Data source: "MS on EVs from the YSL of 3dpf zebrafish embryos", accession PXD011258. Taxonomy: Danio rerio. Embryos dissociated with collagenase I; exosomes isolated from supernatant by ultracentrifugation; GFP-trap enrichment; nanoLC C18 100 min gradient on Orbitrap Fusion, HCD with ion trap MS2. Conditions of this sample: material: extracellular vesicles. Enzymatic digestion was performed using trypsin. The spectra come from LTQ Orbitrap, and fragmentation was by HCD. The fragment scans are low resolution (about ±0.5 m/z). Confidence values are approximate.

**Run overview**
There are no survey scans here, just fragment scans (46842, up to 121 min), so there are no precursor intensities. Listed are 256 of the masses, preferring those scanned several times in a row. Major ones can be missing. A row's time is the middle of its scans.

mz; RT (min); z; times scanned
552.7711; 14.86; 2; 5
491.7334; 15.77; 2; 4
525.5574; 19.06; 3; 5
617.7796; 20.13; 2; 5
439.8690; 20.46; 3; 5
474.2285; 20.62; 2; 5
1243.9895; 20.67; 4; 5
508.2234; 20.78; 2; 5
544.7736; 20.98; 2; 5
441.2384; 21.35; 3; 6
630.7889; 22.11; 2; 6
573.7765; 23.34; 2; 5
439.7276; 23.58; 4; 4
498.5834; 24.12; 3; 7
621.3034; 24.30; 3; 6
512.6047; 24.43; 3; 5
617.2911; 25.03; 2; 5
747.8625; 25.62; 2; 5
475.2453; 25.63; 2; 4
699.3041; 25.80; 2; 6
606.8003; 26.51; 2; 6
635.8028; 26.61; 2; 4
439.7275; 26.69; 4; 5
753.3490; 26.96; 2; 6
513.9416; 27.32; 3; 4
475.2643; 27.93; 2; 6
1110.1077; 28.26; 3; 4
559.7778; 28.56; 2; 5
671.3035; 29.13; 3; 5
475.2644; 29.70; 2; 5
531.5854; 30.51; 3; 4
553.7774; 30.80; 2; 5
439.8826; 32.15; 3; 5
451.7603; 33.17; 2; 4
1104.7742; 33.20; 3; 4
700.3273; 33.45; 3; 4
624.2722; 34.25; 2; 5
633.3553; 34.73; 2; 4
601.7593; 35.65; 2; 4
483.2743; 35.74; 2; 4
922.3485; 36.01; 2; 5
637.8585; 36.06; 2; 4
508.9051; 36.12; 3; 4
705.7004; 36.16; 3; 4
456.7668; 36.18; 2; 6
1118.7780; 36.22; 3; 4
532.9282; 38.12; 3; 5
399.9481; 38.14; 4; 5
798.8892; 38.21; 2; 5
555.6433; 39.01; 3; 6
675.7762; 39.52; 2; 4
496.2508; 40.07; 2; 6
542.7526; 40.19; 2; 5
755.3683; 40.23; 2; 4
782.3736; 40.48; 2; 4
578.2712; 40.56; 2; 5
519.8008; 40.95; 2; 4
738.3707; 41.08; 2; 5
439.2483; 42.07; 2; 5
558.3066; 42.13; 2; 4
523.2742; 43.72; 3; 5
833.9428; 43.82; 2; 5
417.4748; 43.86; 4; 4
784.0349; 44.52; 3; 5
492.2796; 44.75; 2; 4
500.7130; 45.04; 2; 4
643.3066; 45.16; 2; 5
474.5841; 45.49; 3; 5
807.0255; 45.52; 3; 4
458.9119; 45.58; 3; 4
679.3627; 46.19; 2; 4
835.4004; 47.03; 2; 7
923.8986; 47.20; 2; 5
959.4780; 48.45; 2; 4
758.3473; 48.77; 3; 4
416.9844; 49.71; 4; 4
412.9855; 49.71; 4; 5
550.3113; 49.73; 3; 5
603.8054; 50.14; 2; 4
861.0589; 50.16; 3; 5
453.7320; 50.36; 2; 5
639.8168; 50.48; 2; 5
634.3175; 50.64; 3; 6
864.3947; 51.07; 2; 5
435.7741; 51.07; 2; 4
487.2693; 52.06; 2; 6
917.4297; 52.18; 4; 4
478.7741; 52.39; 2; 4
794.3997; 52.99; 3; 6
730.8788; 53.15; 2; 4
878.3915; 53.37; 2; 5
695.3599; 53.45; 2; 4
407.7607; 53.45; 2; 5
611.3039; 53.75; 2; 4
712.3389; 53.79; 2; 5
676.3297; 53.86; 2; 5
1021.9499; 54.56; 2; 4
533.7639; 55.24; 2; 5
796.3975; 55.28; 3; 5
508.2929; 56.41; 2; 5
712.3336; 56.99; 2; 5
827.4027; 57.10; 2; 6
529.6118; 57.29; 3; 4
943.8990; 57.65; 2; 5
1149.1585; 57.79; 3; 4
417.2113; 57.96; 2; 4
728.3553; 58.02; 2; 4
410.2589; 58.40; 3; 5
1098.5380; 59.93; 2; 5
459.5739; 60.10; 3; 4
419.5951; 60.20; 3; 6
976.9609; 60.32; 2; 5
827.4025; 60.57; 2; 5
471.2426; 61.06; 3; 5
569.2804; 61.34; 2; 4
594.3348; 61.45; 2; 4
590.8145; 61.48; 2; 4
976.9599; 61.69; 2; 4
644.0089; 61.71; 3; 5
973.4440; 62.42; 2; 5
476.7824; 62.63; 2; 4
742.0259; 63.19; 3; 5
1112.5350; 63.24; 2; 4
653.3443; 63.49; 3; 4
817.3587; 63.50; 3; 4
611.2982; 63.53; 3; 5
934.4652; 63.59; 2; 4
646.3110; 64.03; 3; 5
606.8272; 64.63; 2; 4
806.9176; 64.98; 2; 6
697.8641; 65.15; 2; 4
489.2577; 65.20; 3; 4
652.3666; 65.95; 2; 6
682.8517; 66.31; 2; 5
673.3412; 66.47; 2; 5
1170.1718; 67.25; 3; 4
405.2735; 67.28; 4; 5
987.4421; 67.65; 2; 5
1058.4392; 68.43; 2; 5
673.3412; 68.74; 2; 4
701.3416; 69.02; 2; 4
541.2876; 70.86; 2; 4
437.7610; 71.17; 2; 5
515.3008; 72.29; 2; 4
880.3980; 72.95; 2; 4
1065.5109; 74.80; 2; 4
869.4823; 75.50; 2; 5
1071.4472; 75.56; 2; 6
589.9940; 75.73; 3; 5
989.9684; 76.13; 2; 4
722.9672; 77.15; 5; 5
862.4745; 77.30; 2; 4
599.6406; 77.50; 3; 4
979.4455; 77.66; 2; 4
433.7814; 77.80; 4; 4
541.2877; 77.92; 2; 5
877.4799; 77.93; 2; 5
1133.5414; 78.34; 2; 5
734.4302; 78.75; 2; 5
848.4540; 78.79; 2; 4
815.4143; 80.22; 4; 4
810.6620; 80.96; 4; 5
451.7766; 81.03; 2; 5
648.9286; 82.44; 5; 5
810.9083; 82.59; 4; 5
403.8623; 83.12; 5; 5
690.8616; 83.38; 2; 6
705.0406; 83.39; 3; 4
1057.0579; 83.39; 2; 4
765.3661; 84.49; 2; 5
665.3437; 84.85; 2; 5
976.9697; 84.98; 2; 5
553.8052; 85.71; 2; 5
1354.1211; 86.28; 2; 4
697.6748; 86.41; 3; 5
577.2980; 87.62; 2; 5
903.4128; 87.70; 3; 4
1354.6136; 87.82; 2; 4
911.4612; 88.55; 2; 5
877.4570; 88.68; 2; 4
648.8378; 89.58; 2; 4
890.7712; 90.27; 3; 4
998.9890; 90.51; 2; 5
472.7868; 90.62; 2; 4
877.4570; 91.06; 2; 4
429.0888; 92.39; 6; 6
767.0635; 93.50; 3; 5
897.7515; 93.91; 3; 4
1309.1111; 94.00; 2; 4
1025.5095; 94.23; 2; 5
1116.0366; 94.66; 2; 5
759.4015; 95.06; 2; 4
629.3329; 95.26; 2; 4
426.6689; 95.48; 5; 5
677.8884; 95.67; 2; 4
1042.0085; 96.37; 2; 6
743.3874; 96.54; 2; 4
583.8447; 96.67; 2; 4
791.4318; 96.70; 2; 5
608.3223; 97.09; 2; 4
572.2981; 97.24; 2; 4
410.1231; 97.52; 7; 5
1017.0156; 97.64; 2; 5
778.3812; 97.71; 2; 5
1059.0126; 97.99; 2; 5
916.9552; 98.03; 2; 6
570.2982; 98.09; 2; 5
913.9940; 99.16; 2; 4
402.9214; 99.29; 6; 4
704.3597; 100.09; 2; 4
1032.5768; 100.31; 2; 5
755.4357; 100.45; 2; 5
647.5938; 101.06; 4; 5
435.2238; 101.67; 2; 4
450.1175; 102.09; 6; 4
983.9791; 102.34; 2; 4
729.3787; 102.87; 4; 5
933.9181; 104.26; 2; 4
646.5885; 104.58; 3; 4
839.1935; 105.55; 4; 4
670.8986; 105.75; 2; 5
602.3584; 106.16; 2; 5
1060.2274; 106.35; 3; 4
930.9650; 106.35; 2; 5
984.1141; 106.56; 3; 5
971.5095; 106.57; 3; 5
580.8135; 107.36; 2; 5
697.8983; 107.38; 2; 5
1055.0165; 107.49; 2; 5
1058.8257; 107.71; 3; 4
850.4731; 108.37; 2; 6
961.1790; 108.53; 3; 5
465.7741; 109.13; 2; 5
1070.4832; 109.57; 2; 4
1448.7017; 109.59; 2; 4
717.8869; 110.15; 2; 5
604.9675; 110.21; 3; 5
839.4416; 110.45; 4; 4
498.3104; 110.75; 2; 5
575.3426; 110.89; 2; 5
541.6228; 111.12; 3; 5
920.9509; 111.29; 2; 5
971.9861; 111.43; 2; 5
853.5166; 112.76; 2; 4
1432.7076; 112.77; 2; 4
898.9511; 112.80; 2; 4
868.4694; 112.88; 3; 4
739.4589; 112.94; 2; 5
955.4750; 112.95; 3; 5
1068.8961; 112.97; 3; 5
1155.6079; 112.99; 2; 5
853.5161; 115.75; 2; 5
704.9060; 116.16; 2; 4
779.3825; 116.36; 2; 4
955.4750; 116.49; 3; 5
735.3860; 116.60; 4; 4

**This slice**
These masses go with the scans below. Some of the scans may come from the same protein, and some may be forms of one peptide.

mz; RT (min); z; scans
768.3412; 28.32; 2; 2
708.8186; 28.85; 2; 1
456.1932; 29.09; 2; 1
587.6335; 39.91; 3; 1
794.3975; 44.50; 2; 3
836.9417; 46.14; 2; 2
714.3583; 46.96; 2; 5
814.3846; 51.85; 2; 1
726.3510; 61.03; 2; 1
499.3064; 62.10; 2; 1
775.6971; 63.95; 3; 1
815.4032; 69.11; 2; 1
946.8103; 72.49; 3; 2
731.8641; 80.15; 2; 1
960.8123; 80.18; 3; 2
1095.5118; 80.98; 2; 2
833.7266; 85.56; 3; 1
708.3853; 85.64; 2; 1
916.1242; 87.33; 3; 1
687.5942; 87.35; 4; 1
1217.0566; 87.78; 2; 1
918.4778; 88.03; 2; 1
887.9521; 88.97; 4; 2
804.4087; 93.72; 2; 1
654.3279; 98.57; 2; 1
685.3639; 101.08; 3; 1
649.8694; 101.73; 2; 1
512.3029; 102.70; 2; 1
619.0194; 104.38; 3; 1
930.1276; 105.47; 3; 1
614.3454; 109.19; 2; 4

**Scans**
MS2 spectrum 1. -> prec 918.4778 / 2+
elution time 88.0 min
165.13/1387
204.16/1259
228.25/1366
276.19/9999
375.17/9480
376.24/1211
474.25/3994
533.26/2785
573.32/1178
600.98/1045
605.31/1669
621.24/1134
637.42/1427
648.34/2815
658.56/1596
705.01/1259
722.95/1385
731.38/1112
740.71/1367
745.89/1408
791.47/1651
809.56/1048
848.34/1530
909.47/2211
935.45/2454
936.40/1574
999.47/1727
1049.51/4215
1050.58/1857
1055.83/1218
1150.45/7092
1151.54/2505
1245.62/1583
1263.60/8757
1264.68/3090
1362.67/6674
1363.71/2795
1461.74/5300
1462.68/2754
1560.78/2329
Assignment: FQVVVLTNSSLDEQTR
ID confidence: near certain, 99%
Other possibilities: n/a
Peak annotations: 276.19 -> y2; 375.17 -> b3; 376.24 -> b3 M+1; 474.25 -> b4; 533.26 -> y4; 573.32 -> b5; 648.34 -> y5; 658.56 -> a6; 731.38 -> y13++; 848.34 -> y7; 909.47 -> p-H2O++; 935.45 -> y8; 936.40 -> y8 M+1; 1049.51 -> y9; 1050.58 -> y9 M+1; 1150.45 -> y10; 1151.54 -> y10 M+1; 1245.62 -> y11-H2O; 1263.60 -> y11; 1264.68 -> y11 M+1; 1362.67 -> y12; 1363.71 -> y12 M+1; 1461.74 -> y13; 1462.68 -> y13 M+1; 1560.78 -> y14 or b14

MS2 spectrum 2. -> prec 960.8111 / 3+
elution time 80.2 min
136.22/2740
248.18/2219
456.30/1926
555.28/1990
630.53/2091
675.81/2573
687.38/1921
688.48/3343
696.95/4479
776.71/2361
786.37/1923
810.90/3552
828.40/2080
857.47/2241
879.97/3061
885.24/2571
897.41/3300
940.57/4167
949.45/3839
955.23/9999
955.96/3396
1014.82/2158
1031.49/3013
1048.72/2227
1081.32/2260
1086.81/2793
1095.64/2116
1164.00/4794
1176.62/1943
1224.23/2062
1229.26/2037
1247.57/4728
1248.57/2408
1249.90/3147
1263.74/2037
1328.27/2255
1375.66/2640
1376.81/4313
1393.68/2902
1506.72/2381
Assignment: no confident match

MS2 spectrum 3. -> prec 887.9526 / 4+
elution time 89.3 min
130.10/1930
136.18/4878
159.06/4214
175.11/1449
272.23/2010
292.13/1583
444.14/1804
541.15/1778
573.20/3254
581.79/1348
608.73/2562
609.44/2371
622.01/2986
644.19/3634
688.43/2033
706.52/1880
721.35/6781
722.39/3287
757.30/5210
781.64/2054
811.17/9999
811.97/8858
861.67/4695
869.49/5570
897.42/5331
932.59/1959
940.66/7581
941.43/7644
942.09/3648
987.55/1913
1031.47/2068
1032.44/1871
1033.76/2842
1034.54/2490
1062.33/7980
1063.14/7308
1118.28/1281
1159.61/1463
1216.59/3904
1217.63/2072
Assignment: unknown

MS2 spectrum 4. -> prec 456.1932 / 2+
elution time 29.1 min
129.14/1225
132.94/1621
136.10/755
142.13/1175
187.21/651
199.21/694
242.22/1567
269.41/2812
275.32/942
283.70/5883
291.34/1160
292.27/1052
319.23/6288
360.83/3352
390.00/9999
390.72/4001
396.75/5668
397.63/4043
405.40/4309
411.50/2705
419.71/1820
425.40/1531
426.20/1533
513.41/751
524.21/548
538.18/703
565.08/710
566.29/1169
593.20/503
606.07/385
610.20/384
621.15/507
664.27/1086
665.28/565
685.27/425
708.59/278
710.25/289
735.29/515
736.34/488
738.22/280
Assignment: no reliable match

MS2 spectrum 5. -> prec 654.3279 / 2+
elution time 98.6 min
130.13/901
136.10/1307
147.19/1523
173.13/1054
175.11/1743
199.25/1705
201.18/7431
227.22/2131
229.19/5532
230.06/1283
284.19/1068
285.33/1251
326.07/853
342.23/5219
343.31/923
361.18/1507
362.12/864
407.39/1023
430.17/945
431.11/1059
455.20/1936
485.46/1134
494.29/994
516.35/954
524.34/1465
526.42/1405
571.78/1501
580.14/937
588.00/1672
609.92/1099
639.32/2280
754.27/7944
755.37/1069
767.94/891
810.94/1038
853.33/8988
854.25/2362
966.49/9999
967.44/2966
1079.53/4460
Assignment: DIILVDDFSDR
ID confidence: near certain, 99%
Other possibilities: n/a
Peak annotations: 175.11 -> y1; 201.18 -> a2; 229.19 -> b2; 342.23 -> b3; 455.20 -> b4; 524.34 -> y4; 588.00 -> y10-H2O++; 639.32 -> y5; 754.27 -> y6; 755.37 -> y6 M+1; 853.33 -> y7; 854.25 -> y7 M+1; 966.49 -> y8; 967.44 -> y8 M+1; 1079.53 -> y9

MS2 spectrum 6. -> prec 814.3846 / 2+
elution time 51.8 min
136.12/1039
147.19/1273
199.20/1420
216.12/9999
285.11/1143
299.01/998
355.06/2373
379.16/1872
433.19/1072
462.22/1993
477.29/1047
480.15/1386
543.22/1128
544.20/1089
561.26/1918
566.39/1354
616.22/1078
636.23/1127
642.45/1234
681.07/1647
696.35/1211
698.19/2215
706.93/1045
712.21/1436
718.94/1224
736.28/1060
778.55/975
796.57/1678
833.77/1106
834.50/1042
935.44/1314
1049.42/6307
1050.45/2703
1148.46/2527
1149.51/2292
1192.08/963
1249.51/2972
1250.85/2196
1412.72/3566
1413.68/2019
Assignment: SQYTVNTVEEC[Carbamidomethyl]AVK
ID confidence: near certain, 99%
Other possibilities: n/a
Peak annotations: 136.12 -> immonium Y; 147.19 -> y1; 199.20 -> b2-NH3; 216.12 -> b2; 379.16 -> b3; 462.22 -> b4-H2O; 477.29 -> y4; 480.15 -> b4; 561.26 -> b5-H2O; 706.93 -> y12++; 834.50 -> y7; 935.44 -> y8; 1049.42 -> y9; 1050.45 -> y9 M+1; 1148.46 -> y10; 1149.51 -> y10 M+1; 1249.51 -> y11; 1412.72 -> y12; 1413.68 -> y12 M+1

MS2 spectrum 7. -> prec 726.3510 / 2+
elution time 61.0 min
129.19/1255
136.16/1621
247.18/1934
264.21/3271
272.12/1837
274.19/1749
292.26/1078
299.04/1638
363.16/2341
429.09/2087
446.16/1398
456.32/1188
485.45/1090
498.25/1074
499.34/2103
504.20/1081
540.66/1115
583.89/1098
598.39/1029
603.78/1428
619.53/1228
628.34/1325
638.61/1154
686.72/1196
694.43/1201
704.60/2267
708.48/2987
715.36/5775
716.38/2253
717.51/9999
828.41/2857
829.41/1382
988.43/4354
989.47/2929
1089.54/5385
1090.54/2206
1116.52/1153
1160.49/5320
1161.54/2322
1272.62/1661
Assignment: QYATC[Carbamidomethyl]LSENLPR
ID confidence: near certain, 99%
Other possibilities: n/a
Peak annotations: 136.16 -> immonium Y; 264.21 -> a2; 272.12 -> y2; 274.19 -> b2-H2O; 292.26 -> b2; 363.16 -> b3; 446.16 -> b4-H2O; 499.34 -> y4; 628.34 -> y5; 715.36 -> y6; 716.38 -> y6 M+1; 717.51 -> p-H2O++; 828.41 -> y7; 829.41 -> y7 M+1; 988.43 -> y8; 989.47 -> y8 M+1; 1089.54 -> y9; 1090.54 -> y9 M+1; 1160.49 -> y10; 1161.54 -> y10 M+1

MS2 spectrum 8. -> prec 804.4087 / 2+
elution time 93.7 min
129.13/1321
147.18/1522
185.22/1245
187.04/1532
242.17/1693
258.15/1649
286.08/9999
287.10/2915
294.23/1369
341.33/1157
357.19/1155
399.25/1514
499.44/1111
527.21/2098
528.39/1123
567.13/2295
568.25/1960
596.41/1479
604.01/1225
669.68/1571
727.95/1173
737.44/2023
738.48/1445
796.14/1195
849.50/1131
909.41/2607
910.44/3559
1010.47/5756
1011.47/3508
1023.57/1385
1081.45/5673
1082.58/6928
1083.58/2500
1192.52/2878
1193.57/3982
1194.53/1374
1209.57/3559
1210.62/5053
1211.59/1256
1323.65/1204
Assignment: ADVIQATGDAVC[Carbamidomethyl]IFK
ID confidence: near certain, 99%
Other possibilities: n/a
Peak annotations: 129.13 -> y1-H2O; 147.18 -> y1; 187.04 -> b2; 258.15 -> a3; 286.08 -> b3; 294.23 -> y2; 399.25 -> b4; 527.21 -> b5; 567.13 -> y4; 596.41 -> y11-H2O++; 737.44 -> y6; 909.41 -> y8; 1010.47 -> y9; 1011.47 -> y9 M+1; 1023.57 -> b11-H2O; 1081.45 -> y10; 1192.52 -> y11-NH3; 1209.57 -> y11

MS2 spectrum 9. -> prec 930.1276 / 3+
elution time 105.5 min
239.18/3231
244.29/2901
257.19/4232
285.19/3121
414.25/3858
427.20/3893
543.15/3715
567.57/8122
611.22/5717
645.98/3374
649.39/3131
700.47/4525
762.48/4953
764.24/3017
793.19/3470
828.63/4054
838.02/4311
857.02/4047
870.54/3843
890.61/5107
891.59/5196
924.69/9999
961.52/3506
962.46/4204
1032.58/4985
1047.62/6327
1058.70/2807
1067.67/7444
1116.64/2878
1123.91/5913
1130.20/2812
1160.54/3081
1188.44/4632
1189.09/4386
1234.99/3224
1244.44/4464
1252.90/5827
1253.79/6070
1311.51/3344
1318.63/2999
Assignment: [Acetyl]-ELEEISERLEEAGGATAAQIEMNKK
ID confidence: very likely, 85%
Other possibilities: none of these (long shot, 15%)
Peak annotations: 257.19 -> a2; 285.19 -> b2; 414.25 -> b3; 543.15 -> b4; 567.57 -> y10++; 649.39 -> y5; 700.47 -> b11++; 762.48 -> y6; 764.24 -> b13++; 793.19 -> b14++; 828.63 -> b15++; 890.61 -> y7; 961.52 -> y8; 1032.58 -> y9; 1116.64 -> y10-NH3; 1123.91 -> y21++; 1188.44 -> y22++; 1252.90 -> y23++; 1318.63 -> y13

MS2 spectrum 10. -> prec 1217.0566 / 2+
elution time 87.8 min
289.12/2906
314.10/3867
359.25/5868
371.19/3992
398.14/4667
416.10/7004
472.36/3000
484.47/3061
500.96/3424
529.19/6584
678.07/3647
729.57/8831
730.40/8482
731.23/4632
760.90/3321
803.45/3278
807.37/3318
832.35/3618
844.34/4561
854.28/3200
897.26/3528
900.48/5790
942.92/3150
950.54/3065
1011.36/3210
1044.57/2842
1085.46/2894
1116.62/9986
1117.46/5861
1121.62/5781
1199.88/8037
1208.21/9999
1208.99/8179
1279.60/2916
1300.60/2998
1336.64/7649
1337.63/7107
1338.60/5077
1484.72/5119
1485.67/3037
Assignment: QC[Carbamidomethyl]SGLSDTTFGYSEGNPC[Carbamidomethyl]IIVK
ID confidence: very likely, 90%
Other possibilities: n/a
Peak annotations: 289.12 -> b2; 359.25 -> y3; 416.10 -> b4-NH3; 472.36 -> y4; 529.19 -> b5-NH3; 729.57 -> y6; 832.35 -> b8-NH3; 900.48 -> y8; 1116.62 -> y10; 1117.46 -> y10 M+1; 1208.21 -> p-H2O++; 1279.60 -> y11; 1300.60 -> b12-NH3; 1336.64 -> y12; 1337.63 -> y12 M+1

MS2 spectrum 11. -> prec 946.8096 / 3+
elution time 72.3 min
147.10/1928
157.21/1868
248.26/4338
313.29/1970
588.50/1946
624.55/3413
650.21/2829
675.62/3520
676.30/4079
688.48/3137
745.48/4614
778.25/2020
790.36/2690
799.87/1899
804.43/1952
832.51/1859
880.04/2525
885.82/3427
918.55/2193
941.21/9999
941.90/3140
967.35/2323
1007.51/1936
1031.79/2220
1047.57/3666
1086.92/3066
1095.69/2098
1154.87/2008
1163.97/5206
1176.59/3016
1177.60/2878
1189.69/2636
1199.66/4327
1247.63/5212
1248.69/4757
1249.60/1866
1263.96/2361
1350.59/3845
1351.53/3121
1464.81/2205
Assignment: ALQEAHQQTLDDLQAEEDKVNTLTK
ID confidence: near certain, 99%
Other possibilities: n/a
Peak annotations: 147.10 -> y1; 157.21 -> a2 or b3++; 248.26 -> y2; 313.29 -> b3; 624.55 -> y11++; 650.21 -> b6; 676.30 -> b12++; 688.48 -> y12++; 778.25 -> b7; 799.87 -> y21+++; 885.82 -> y23+++; 918.55 -> y8; 967.35 -> y17++; 1007.51 -> b9; 1047.57 -> y9; 1163.97 -> y20++; 1176.59 -> y10; 1247.63 -> y11; 1248.69 -> y11 M+1; 1263.96 -> y22++; 1350.59 -> b12; 1351.53 -> b12 M+1

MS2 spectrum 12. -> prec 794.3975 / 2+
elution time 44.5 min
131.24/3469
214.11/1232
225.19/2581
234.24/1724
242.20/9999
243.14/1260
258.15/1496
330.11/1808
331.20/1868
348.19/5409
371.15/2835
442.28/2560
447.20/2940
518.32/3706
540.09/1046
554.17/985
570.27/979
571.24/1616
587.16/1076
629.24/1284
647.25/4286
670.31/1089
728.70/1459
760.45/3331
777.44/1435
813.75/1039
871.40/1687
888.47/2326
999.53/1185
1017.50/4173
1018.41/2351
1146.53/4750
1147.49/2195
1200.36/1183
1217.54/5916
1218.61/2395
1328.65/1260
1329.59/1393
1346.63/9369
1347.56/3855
Assignment: LQEAEEQIEAVNSK
ID confidence: near certain, 99%
Other possibilities: n/a
Peak annotations: 214.11 -> a2; 225.19 -> b2-NH3; 234.24 -> y2; 242.20 -> b2; 330.11 -> y3-H2O; 331.20 -> y3-NH3; 348.19 -> y3; 371.15 -> b3; 442.28 -> b4; 447.20 -> y4; 518.32 -> y5; 554.17 -> b5-NH3; 571.24 -> b5; 629.24 -> y6-H2O; 647.25 -> y6; 760.45 -> y7; 871.40 -> y8-NH3; 888.47 -> y8; 999.53 -> y9-H2O; 1017.50 -> y9; 1018.41 -> y9 M+1; 1146.53 -> y10; 1147.49 -> y10 M+1; 1217.54 -> y11; 1218.61 -> y11 M+1; 1328.65 -> y12-H2O; 1329.59 -> y12-NH3; 1346.63 -> y12; 1347.56 -> y12 M+1

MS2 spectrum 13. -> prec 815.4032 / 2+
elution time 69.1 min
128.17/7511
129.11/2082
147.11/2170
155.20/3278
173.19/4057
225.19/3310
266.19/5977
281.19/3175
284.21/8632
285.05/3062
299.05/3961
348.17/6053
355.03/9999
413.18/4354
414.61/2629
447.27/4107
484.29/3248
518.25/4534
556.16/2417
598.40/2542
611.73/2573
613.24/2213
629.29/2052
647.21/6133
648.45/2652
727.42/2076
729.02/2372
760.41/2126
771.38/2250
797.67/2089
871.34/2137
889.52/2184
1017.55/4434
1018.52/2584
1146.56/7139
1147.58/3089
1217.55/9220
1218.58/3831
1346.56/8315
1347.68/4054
Relative to scan 12, the neutral mass is about 42.01 Da heavier. Shared peaks include scan 12's y4, y5, y6, y7, y9, y10, y11 and y12. Moved by the same mass: scan 12's b2 to 284.21, b3 to 413.18, b4 to 484.29, b5 to 613.24.
Assignment: [Acetyl]-LQEAEEQIEAVNSK
ID confidence: very likely, 85%
Other possibilities: none of these (long shot, 15%)
Peak annotations: 128.17 -> a1; 147.11 -> y1; 266.19 -> b2-H2O; 284.21 -> b2; 348.17 -> y3; 413.18 -> b3; 447.27 -> y4; 484.29 -> b4; 518.25 -> y5; 613.24 -> b5; 629.29 -> y6-H2O; 647.21 -> y6; 729.02 -> y13-H2O++; 760.41 -> y7; 1017.55 -> y9; 1018.52 -> y9 M+1; 1146.56 -> y10; 1147.58 -> y10 M+1; 1217.55 -> y11; 1218.58 -> y11 M+1; 1346.56 -> y12; 1347.68 -> y12 M+1

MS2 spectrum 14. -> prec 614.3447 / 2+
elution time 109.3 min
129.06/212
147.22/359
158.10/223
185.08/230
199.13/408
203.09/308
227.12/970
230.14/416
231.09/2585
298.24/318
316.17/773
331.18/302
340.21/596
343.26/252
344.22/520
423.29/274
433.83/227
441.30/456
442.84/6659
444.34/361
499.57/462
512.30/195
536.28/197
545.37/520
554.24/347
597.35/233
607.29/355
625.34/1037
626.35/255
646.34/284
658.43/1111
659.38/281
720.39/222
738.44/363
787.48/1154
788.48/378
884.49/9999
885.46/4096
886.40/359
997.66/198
Assignment: unassigned

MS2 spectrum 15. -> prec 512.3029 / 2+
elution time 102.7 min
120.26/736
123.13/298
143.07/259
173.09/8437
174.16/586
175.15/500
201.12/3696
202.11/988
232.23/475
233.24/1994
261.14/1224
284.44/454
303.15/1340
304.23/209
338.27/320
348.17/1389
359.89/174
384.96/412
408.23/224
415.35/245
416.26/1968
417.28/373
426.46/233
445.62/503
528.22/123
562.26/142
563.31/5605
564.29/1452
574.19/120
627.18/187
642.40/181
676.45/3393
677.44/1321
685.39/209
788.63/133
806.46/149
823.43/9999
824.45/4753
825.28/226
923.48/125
Assignment: TVFLFIAGR
ID confidence: near certain, 99%
Other possibilities: n/a
Peak annotations: 120.26 -> immonium F; 173.09 -> a2; 175.15 -> y1; 201.12 -> b2; 232.23 -> y2; 303.15 -> y3; 348.17 -> b3; 416.26 -> y4; 417.28 -> y4 M+1; 563.31 -> y5; 564.29 -> y5 M+1; 676.45 -> y6; 677.44 -> y6 M+1; 806.46 -> y7-NH3; 823.43 -> y7; 824.45 -> y7 M+1

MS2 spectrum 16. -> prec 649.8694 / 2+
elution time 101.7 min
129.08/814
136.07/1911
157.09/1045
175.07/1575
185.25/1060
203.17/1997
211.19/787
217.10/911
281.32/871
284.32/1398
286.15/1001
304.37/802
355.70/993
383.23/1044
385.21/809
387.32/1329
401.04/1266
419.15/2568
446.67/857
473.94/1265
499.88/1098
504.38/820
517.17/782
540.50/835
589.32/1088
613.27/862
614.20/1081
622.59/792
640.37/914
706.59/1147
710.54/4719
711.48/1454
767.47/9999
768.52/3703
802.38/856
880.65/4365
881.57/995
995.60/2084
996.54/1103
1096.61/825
Assignment: SDTDLGPLILVR
ID confidence: near certain, 99%
Other possibilities: n/a
Peak annotations: 157.09 -> y1-H2O; 175.07 -> a2 or y1; 203.17 -> b2; 286.15 -> b3-H2O; 355.70 -> y6++; 387.32 -> y3; 419.15 -> b4; 589.32 -> b6; 710.54 -> y6; 711.48 -> y6 M+1; 767.47 -> y7; 768.52 -> y7 M+1; 880.65 -> y8; 881.57 -> y8 M+1; 995.60 -> y9; 996.54 -> y9 M+1; 1096.61 -> y10

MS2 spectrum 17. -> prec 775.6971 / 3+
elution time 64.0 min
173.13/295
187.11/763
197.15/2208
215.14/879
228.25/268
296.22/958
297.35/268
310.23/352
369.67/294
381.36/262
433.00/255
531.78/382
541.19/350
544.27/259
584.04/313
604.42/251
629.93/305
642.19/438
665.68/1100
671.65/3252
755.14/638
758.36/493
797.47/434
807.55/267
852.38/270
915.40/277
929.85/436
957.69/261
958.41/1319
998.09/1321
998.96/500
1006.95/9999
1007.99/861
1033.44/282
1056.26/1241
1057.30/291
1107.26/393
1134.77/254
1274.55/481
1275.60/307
Assignment: ITVPGNFQGHSGSQC[Carbamidomethyl]ITC[Carbamidomethyl]AYK
ID confidence: near certain, 99%
Other possibilities: n/a
Peak annotations: 187.11 -> a2; 197.15 -> b2-H2O; 215.14 -> b2; 296.22 -> b3-H2O; 310.23 -> y2; 381.36 -> y3; 541.19 -> y4; 642.19 -> y5; 665.68 -> y18-H2O+++ or y18-NH3+++; 671.65 -> y18+++; 915.40 -> y7; 958.41 -> y17++; 1033.44 -> b10-H2O; 1056.26 -> y19++; 1274.55 -> y11; 1275.60 -> y11 M+1

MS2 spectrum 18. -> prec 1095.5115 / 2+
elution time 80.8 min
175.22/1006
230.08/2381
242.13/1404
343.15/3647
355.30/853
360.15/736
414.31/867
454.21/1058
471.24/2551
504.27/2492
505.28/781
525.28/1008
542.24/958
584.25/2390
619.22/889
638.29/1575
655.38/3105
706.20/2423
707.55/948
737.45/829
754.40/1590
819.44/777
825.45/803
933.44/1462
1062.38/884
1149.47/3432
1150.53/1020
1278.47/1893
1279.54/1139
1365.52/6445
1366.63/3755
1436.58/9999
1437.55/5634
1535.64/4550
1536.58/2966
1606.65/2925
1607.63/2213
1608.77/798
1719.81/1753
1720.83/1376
Assignment: NDLQLAVASESENLSDAEER
ID confidence: near certain, 99%
Other possibilities: n/a
Peak annotations: 175.22 -> y1; 230.08 -> b2; 343.15 -> b3; 454.21 -> b4-NH3; 471.24 -> b4; 504.27 -> y4; 505.28 -> y4 M+1; 584.25 -> b5; 619.22 -> y5; 638.29 -> b6-NH3; 655.38 -> b6; 706.20 -> y6; 737.45 -> b7-NH3; 754.40 -> b7; 819.44 -> y7; 825.45 -> b8; 933.44 -> y8; 1062.38 -> y9; 1149.47 -> y10; 1150.53 -> y10 M+1; 1278.47 -> y11; 1279.54 -> y11 M+1; 1365.52 -> y12; 1366.63 -> y12 M+1; 1436.58 -> y13; 1437.55 -> y13 M+1; 1535.64 -> y14; 1536.58 -> y14 M+1; 1606.65 -> y15; 1607.63 -> y15 M+1; 1719.81 -> y16; 1720.83 -> y16 M+1

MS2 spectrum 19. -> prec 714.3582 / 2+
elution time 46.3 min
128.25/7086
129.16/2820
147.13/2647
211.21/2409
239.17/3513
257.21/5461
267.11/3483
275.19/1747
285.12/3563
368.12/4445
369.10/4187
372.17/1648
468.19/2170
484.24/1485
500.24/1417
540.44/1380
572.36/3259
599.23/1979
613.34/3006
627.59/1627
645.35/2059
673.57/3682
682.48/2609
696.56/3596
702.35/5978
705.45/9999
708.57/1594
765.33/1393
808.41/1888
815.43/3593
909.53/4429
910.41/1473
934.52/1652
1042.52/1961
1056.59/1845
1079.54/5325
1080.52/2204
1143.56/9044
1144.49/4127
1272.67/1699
Assignment: QEQPQDSDKPKK
ID confidence: very likely, 95%
Other possibilities: n/a
Peak annotations: 147.13 -> y1; 257.21 -> y2-H2O; 275.19 -> y2; 368.12 -> b3-H2O; 372.17 -> y3; 500.24 -> y4; 702.35 -> y6; 705.45 -> p-H2O++; 1042.52 -> y9; 1056.59 -> b9

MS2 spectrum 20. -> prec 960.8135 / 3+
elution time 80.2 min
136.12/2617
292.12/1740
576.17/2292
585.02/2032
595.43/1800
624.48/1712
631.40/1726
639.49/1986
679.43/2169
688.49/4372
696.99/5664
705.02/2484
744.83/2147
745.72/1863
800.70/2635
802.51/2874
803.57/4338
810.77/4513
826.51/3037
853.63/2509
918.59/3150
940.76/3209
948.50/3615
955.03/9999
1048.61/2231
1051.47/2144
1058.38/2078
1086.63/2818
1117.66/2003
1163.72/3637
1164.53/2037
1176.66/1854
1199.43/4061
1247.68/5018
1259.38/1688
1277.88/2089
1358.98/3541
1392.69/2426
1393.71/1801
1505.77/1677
Assignment: not identified

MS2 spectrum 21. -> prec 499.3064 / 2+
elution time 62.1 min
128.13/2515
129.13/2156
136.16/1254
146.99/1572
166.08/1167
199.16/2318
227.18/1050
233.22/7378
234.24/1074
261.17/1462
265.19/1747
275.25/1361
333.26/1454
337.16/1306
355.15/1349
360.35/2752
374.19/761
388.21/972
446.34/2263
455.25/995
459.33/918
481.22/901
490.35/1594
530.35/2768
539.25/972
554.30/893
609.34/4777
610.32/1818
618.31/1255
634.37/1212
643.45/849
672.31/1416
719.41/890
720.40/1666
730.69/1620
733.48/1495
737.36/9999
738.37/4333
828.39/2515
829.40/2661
Assignment: [Gln->pyro-Glu]-QGVSLAALKK
ID confidence: near certain, 99%
Other possibilities: n/a
Peak annotations: 146.99 -> y1; 275.25 -> y2; 337.16 -> b4-H2O; 355.15 -> b4; 388.21 -> y3; 459.33 -> y4; 490.35 -> p-H2O++; 530.35 -> y5; 539.25 -> b6; 643.45 -> y6; 730.69 -> y7; 829.40 -> y8

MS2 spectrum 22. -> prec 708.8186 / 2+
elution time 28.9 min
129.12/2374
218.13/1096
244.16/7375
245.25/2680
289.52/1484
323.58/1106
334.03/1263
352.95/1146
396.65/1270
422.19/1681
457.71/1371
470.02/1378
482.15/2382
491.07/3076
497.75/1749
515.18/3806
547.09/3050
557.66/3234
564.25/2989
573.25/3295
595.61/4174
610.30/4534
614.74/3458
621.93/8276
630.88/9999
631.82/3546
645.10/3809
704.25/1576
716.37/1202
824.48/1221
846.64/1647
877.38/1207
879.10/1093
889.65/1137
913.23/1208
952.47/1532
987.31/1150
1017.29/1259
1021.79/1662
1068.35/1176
Assignment: no confident match

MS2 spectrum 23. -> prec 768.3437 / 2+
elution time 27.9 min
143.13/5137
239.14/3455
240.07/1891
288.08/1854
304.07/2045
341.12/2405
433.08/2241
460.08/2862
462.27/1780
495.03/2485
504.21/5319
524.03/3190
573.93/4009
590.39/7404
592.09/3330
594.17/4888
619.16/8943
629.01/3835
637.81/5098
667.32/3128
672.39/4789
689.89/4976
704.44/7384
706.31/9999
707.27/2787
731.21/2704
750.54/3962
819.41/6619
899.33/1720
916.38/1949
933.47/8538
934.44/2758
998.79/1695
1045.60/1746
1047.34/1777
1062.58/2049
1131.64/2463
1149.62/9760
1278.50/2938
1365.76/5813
Relative to scan 18, this peptide measures about 654.34 Da lighter. The peaks in common include that scan's y5, y6, y7, y8, y9, y10, y11 and y12.
Assignment: VASESENLSDAEER
ID confidence: near certain, 99%
Other possibilities: n/a
Peak annotations: 143.13 -> a2; 304.07 -> y2; 433.08 -> y3; 504.21 -> y4; 619.16 -> y5; 706.31 -> y6; 707.27 -> y6 M+1; 819.41 -> y7; 899.33 -> b9-H2O; 916.38 -> y8-NH3; 933.47 -> y8; 934.44 -> y8 M+1; 1045.60 -> y9-NH3; 1062.58 -> y9; 1131.64 -> y10-H2O; 1149.62 -> y10; 1278.50 -> y11; 1365.76 -> y12

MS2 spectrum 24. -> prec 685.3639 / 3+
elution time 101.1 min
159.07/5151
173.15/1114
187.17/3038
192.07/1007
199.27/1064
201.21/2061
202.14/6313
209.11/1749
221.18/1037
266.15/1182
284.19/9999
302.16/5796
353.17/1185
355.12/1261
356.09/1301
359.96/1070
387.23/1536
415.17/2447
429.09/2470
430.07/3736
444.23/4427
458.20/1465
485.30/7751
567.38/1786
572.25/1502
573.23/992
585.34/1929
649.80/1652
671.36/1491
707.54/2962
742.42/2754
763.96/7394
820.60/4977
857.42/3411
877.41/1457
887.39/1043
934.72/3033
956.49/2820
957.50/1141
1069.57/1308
Assignment: SVDIILDNDLVDAVKPGDR
ID confidence: near certain, 99%
Other possibilities: n/a
Peak annotations: 159.07 -> a2; 187.17 -> b2; 284.19 -> b3-H2O; 302.16 -> b3; 387.23 -> a4; 415.17 -> b4; 444.23 -> y4; 572.25 -> y5; 585.34 -> y16+++; 649.80 -> y12++; 671.36 -> y6; 707.54 -> y13++; 742.42 -> y7; 763.96 -> y14++; 820.60 -> y15++; 857.42 -> y8; 877.41 -> y16++; 934.72 -> y17++; 956.49 -> y9; 957.50 -> y9 M+1; 1069.57 -> y10

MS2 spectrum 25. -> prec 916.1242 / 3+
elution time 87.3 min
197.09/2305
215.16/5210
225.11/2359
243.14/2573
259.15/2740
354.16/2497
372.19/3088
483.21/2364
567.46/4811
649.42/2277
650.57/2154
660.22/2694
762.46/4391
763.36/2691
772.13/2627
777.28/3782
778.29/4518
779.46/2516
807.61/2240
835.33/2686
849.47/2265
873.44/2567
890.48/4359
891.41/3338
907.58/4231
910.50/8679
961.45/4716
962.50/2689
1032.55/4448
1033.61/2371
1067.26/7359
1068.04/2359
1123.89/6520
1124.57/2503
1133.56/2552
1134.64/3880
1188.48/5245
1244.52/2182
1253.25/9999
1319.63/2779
Against scan 9, this peptide measures about 42.01 Da lighter. The peaks in common include that scan's y5, y6, y7, y8, y9, y10++, y21++ and y22++. Moved by the same mass, divided by the ion's charge: that scan's b2 to 243.14, b3 to 372.19, b14++ to 772.13, b15++ to 807.61.
Assignment: ELEEISERLEEAGGATAAQIEMNKK
ID confidence: near certain, 99%
Other possibilities: n/a
Peak annotations: 215.16 -> a2; 225.11 -> b2-H2O; 243.14 -> b2; 354.16 -> b3-H2O; 372.19 -> b3; 483.21 -> b4-H2O; 567.46 -> y10++; 649.42 -> y5; 660.22 -> y13++; 762.46 -> y6; 763.36 -> y6 M+1; 772.13 -> b14++; 807.61 -> b15++; 873.44 -> y7-NH3 or y24+++; 890.48 -> y7; 910.50 -> p-H2O+++; 961.45 -> y8; 962.50 -> y8 M+1; 1032.55 -> y9; 1033.61 -> y9 M+1; 1067.26 -> y20++; 1123.89 -> y21++; 1133.56 -> y10; 1188.48 -> y22++

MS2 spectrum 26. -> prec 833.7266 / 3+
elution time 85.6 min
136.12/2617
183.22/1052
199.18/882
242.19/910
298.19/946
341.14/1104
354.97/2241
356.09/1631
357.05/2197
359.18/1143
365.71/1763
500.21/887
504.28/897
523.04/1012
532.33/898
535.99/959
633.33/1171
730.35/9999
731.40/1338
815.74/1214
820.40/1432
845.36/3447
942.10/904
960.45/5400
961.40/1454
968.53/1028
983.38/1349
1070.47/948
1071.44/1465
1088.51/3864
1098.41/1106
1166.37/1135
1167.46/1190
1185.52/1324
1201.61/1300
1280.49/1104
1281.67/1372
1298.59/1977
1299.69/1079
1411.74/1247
Assignment: YDDANKLYDSILQDDPTNTAAR
ID confidence: near certain, 99%
Other possibilities: n/a
Peak annotations: 136.12 -> immonium Y; 365.71 -> y7++; 532.33 -> y5; 633.33 -> y6; 730.35 -> y7; 731.40 -> y7 M+1; 820.40 -> b7; 845.36 -> y8; 960.45 -> y9; 961.40 -> y9 M+1; 983.38 -> b8; 1070.47 -> y10-H2O or a9; 1071.44 -> y10-NH3; 1088.51 -> y10; 1098.41 -> b9; 1167.46 -> b10-H2O; 1185.52 -> b10; 1201.61 -> y11; 1298.59 -> b11; 1299.69 -> b11 M+1; 1411.74 -> b12

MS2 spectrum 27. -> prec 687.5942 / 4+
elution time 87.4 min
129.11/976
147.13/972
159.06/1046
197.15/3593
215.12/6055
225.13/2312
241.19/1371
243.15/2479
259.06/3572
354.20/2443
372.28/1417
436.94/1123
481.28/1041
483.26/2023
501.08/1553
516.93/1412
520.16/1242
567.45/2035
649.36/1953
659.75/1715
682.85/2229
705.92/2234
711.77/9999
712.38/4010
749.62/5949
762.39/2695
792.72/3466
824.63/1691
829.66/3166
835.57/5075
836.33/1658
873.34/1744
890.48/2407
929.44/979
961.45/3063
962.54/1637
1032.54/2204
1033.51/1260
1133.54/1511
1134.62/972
Assignment: ELEEISERLEEAGGATAAQIEMNKK selected as M+1
ID confidence: near certain, 99%
Other possibilities: n/a
Peak annotations: 129.11 -> y1-H2O; 147.13 -> y1; 215.12 -> a2; 225.13 -> b2-H2O; 243.15 -> b2; 354.20 -> b3-H2O; 372.28 -> b3 or y3-NH3; 481.28 -> y8++; 483.26 -> b4-H2O; 501.08 -> b4 or y15-H2O+++; 516.93 -> y9++; 520.16 -> y4; 567.45 -> y10++; 649.36 -> y5; 659.75 -> y13++; 705.92 -> b12-H2O++ or y20-H2O+++; 711.77 -> y20+++; 749.62 -> y21+++; 762.39 -> y6; 792.72 -> y22+++; 824.63 -> y16++; 835.57 -> y23+++; 890.48 -> y7; 929.44 -> b18++; 961.45 -> y8; 962.54 -> y8 M+1; 1032.54 -> y9; 1033.51 -> y9 M+1; 1133.54 -> y10; 1134.62 -> y10 M+1

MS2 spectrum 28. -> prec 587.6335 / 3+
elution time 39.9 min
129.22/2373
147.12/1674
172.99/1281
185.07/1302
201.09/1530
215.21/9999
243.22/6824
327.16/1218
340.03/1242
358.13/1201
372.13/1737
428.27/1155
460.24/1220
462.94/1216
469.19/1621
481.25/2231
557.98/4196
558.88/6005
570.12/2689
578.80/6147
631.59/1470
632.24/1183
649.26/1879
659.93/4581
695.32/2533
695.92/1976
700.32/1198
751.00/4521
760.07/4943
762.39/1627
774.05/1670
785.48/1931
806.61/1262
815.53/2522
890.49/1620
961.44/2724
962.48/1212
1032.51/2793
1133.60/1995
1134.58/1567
Relative to scan 25, this peptide measures about 985.47 Da lighter. The peaks in common include scan 25's y5, y6, y7, y8, y9, y10 and y13++. Shifted by that mass, divided by the ion's charge: that scan's y21++ to 631.59 (y12++ here), y22++ to 695.32 (y14++ here).
Assignment: LEEAGGATAAQIEMNKK
ID confidence: near certain, 99%
Other possibilities: n/a
Peak annotations: 147.12 -> y1; 215.21 -> a2; 243.22 -> b2; 372.13 -> b3; 481.25 -> y8++; 631.59 -> y12++; 632.24 -> y5-NH3; 649.26 -> y5; 659.93 -> y13++; 695.32 -> y14++; 751.00 -> y15-H2O++; 760.07 -> y15++; 762.39 -> y6; 815.53 -> y16-H2O++; 890.49 -> y7; 961.44 -> y8; 962.48 -> y8 M+1; 1032.51 -> y9; 1133.60 -> y10; 1134.58 -> y10 M+1

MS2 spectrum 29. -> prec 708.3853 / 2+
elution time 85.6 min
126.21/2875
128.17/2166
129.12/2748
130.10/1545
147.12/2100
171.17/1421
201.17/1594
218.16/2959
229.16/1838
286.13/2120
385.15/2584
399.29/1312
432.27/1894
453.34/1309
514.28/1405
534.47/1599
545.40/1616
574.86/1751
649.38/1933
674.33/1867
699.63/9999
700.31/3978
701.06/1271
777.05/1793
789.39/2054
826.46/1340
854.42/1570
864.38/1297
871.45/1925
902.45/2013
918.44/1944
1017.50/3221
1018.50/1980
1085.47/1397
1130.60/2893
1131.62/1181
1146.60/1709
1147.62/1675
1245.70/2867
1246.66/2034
Assignment: [Acetyl]-KDIDDLELTLAK
ID confidence: likely, 80%
Other possibilities: none of these (long shot, 20%)
Peak annotations: 129.12 -> y1-H2O; 147.12 -> y1; 171.17 -> b1; 201.17 -> y2-NH3; 218.16 -> y2; 286.13 -> b2; 399.29 -> b3; 432.27 -> y4; 514.28 -> b4; 545.40 -> y5; 674.33 -> y6; 699.63 -> p-H2O++; 700.31 -> p-NH3++; 854.42 -> b7-NH3; 871.45 -> b7; 902.45 -> y8; 1017.50 -> y9; 1018.50 -> y9 M+1; 1085.47 -> b9; 1130.60 -> y10; 1131.62 -> y10 M+1; 1245.70 -> y11; 1246.66 -> y11 M+1

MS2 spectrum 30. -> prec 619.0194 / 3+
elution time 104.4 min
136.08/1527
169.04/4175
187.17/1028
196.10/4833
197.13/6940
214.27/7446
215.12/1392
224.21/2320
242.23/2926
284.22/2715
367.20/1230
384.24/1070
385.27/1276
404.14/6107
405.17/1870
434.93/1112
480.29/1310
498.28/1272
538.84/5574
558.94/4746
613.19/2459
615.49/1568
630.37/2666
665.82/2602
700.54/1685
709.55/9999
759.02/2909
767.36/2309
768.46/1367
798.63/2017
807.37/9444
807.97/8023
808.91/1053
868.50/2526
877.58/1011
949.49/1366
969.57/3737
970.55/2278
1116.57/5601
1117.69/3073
Assignment: QLPVSTIFTTHATLLGR
ID confidence: near certain, 99%
Other possibilities: n/a
Peak annotations: 214.27 -> a2; 224.21 -> b2-H2O; 242.23 -> b2; 384.24 -> y7++; 434.93 -> y8++ or b8-H2O++; 538.84 -> y15+++; 558.94 -> y10++; 615.49 -> y11++; 630.37 -> y6; 665.82 -> y12++; 700.54 -> y13-H2O++; 709.55 -> y13++; 759.02 -> y14++; 767.36 -> y7; 768.46 -> y7 M+1; 798.63 -> y15-H2O++; 807.37 -> y15++; 868.50 -> y8; 969.57 -> y9; 970.55 -> y9 M+1; 1116.57 -> y10; 1117.69 -> y10 M+1

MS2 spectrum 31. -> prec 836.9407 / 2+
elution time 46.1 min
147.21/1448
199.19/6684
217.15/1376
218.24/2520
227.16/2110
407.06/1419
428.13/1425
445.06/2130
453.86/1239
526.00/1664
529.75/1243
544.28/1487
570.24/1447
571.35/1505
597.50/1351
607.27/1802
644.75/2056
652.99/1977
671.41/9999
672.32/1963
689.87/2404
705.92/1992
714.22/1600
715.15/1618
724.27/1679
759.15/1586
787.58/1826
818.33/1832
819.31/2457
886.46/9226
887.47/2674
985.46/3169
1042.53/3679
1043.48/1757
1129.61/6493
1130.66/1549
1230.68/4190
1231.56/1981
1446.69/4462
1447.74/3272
Assignment: LISETSGVSQPEQVAK
ID confidence: near certain, 99%
Other possibilities: n/a
Peak annotations: 147.21 -> y1; 199.19 -> a2; 218.24 -> y2; 227.16 -> b2; 544.28 -> b5; 671.41 -> y6; 672.32 -> y6 M+1; 886.46 -> y8; 887.47 -> y8 M+1; 985.46 -> y9; 1042.53 -> y10; 1043.48 -> y10 M+1; 1129.61 -> y11; 1130.66 -> y11 M+1; 1230.68 -> y12; 1231.56 -> y12 M+1; 1446.69 -> y14; 1447.74 -> y14 M+1

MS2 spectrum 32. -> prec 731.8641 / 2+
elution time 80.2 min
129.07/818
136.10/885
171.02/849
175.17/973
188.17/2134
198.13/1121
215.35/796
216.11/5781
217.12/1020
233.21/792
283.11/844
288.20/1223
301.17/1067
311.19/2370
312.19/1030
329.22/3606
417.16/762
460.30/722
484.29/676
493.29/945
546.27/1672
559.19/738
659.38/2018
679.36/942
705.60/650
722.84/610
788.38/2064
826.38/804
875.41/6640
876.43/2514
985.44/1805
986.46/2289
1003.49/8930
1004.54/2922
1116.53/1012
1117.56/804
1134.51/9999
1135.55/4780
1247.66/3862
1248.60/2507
Assignment: NTLMQSEIEELR
ID confidence: near certain, 99%
Other possibilities: n/a
Peak annotations: 175.17 -> y1; 188.17 -> a2; 198.13 -> b2-H2O; 216.11 -> b2; 288.20 -> y2; 301.17 -> a3; 311.19 -> b3-H2O; 329.22 -> b3; 417.16 -> y3; 460.30 -> b4; 493.29 -> y8-H2O++; 546.27 -> y4; 659.38 -> y5; 722.84 -> p-H2O++; 788.38 -> y6; 875.41 -> y7; 876.43 -> y7 M+1; 985.44 -> y8-H2O; 986.46 -> y8-NH3; 1003.49 -> y8; 1004.54 -> y8 M+1; 1116.53 -> y9-H2O; 1117.56 -> y9-H2O M+1; 1134.51 -> y9; 1135.55 -> y9 M+1; 1247.66 -> y10; 1248.60 -> y10 M+1

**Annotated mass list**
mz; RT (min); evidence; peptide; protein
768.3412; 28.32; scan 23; VASESENLSDAEER; myhz1.1
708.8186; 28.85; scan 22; unknown; -
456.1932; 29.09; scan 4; unknown; -
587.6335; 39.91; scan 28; LEEAGGATAAQIEMNKK; myhz1.1
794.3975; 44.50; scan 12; LQEAEEQIEAVNSK; myhz1.1
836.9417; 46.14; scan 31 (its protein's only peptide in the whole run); LISETSGVSQPEQVAK; kdsr (rests on one peptide)
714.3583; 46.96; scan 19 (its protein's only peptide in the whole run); QEQPQDSDKPKK; Uncharacterized protein (A0AC58J097) (rests on one peptide)
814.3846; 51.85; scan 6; SQYTVNTVEEC[Carbamidomethyl]AVK; plg
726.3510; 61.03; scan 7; QYATC[Carbamidomethyl]LSENLPR; ggcx
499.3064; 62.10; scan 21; [Gln->pyro-Glu]-QGVSLAALKK; si:dkey-261m9.12
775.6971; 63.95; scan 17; ITVPGNFQGHSGSQC[Carbamidomethyl]ITC[Carbamidomethyl]AYK; ssrp1a
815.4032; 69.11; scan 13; [Acetyl]-LQEAEEQIEAVNSK; myhz1.1
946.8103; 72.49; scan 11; ALQEAHQQTLDDLQAEEDKVNTLTK; myhz1.1
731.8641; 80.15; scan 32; NTLMQSEIEELR; myhz1.1
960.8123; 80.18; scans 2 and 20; unknown; -
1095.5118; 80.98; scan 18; NDLQLAVASESENLSDAEER; myhz1.1
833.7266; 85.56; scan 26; YDDANKLYDSILQDDPTNTAAR; emc2
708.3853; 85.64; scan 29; [Acetyl]-KDIDDLELTLAK (uncertain); myhz1.1, if the peptide is right
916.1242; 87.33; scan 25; ELEEISERLEEAGGATAAQIEMNKK; myhz1.1
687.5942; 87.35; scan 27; ELEEISERLEEAGGATAAQIEMNKK selected as M+1; myhz1.1
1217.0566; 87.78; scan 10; QC[Carbamidomethyl]SGLSDTTFGYSEGNPC[Carbamidomethyl]IIVK; atp1b3b
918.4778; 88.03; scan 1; FQVVVLTNSSLDEQTR; uba1
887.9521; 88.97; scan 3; unknown; -
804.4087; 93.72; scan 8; ADVIQATGDAVC[Carbamidomethyl]IFK; ssrp1a
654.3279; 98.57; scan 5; DIILVDDFSDR; poc1bl
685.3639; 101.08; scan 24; SVDIILDNDLVDAVKPGDR; mcm3
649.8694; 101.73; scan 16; SDTDLGPLILVR; alox12
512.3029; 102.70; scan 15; TVFLFIAGR; gys1
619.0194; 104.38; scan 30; QLPVSTIFTTHATLLGR; gys1
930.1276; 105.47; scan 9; [Acetyl]-ELEEISERLEEAGGATAAQIEMNKK; myhz1.1
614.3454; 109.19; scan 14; unknown; -

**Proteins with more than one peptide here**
- Scans 8 and 17: 2 peptides of FACT complex subunit SSRP1 (ssrp1a, F1QEB4). These scans cover residues 190-204 and 327-347 of its 705 residues.
- Scans 9, 11, 12, 13, 18, 23, 25, 27, 28 and 32: 7 peptides of Myosin, heavy polypeptide 1.1, skeletal muscle (myhz1.1, B8A568). These scans cover residues 887-906, 1000-1024, 1144-1168, 1399-1412 and 1680-1691 of its 1937 residues. Scan 29 may belong here too.
- Scans 15 and 30: 2 peptides of Glycogen [starch] synthase (gys1, Q7SYB8). These scans cover residues 195-211 and 323-331 of its 700 residues.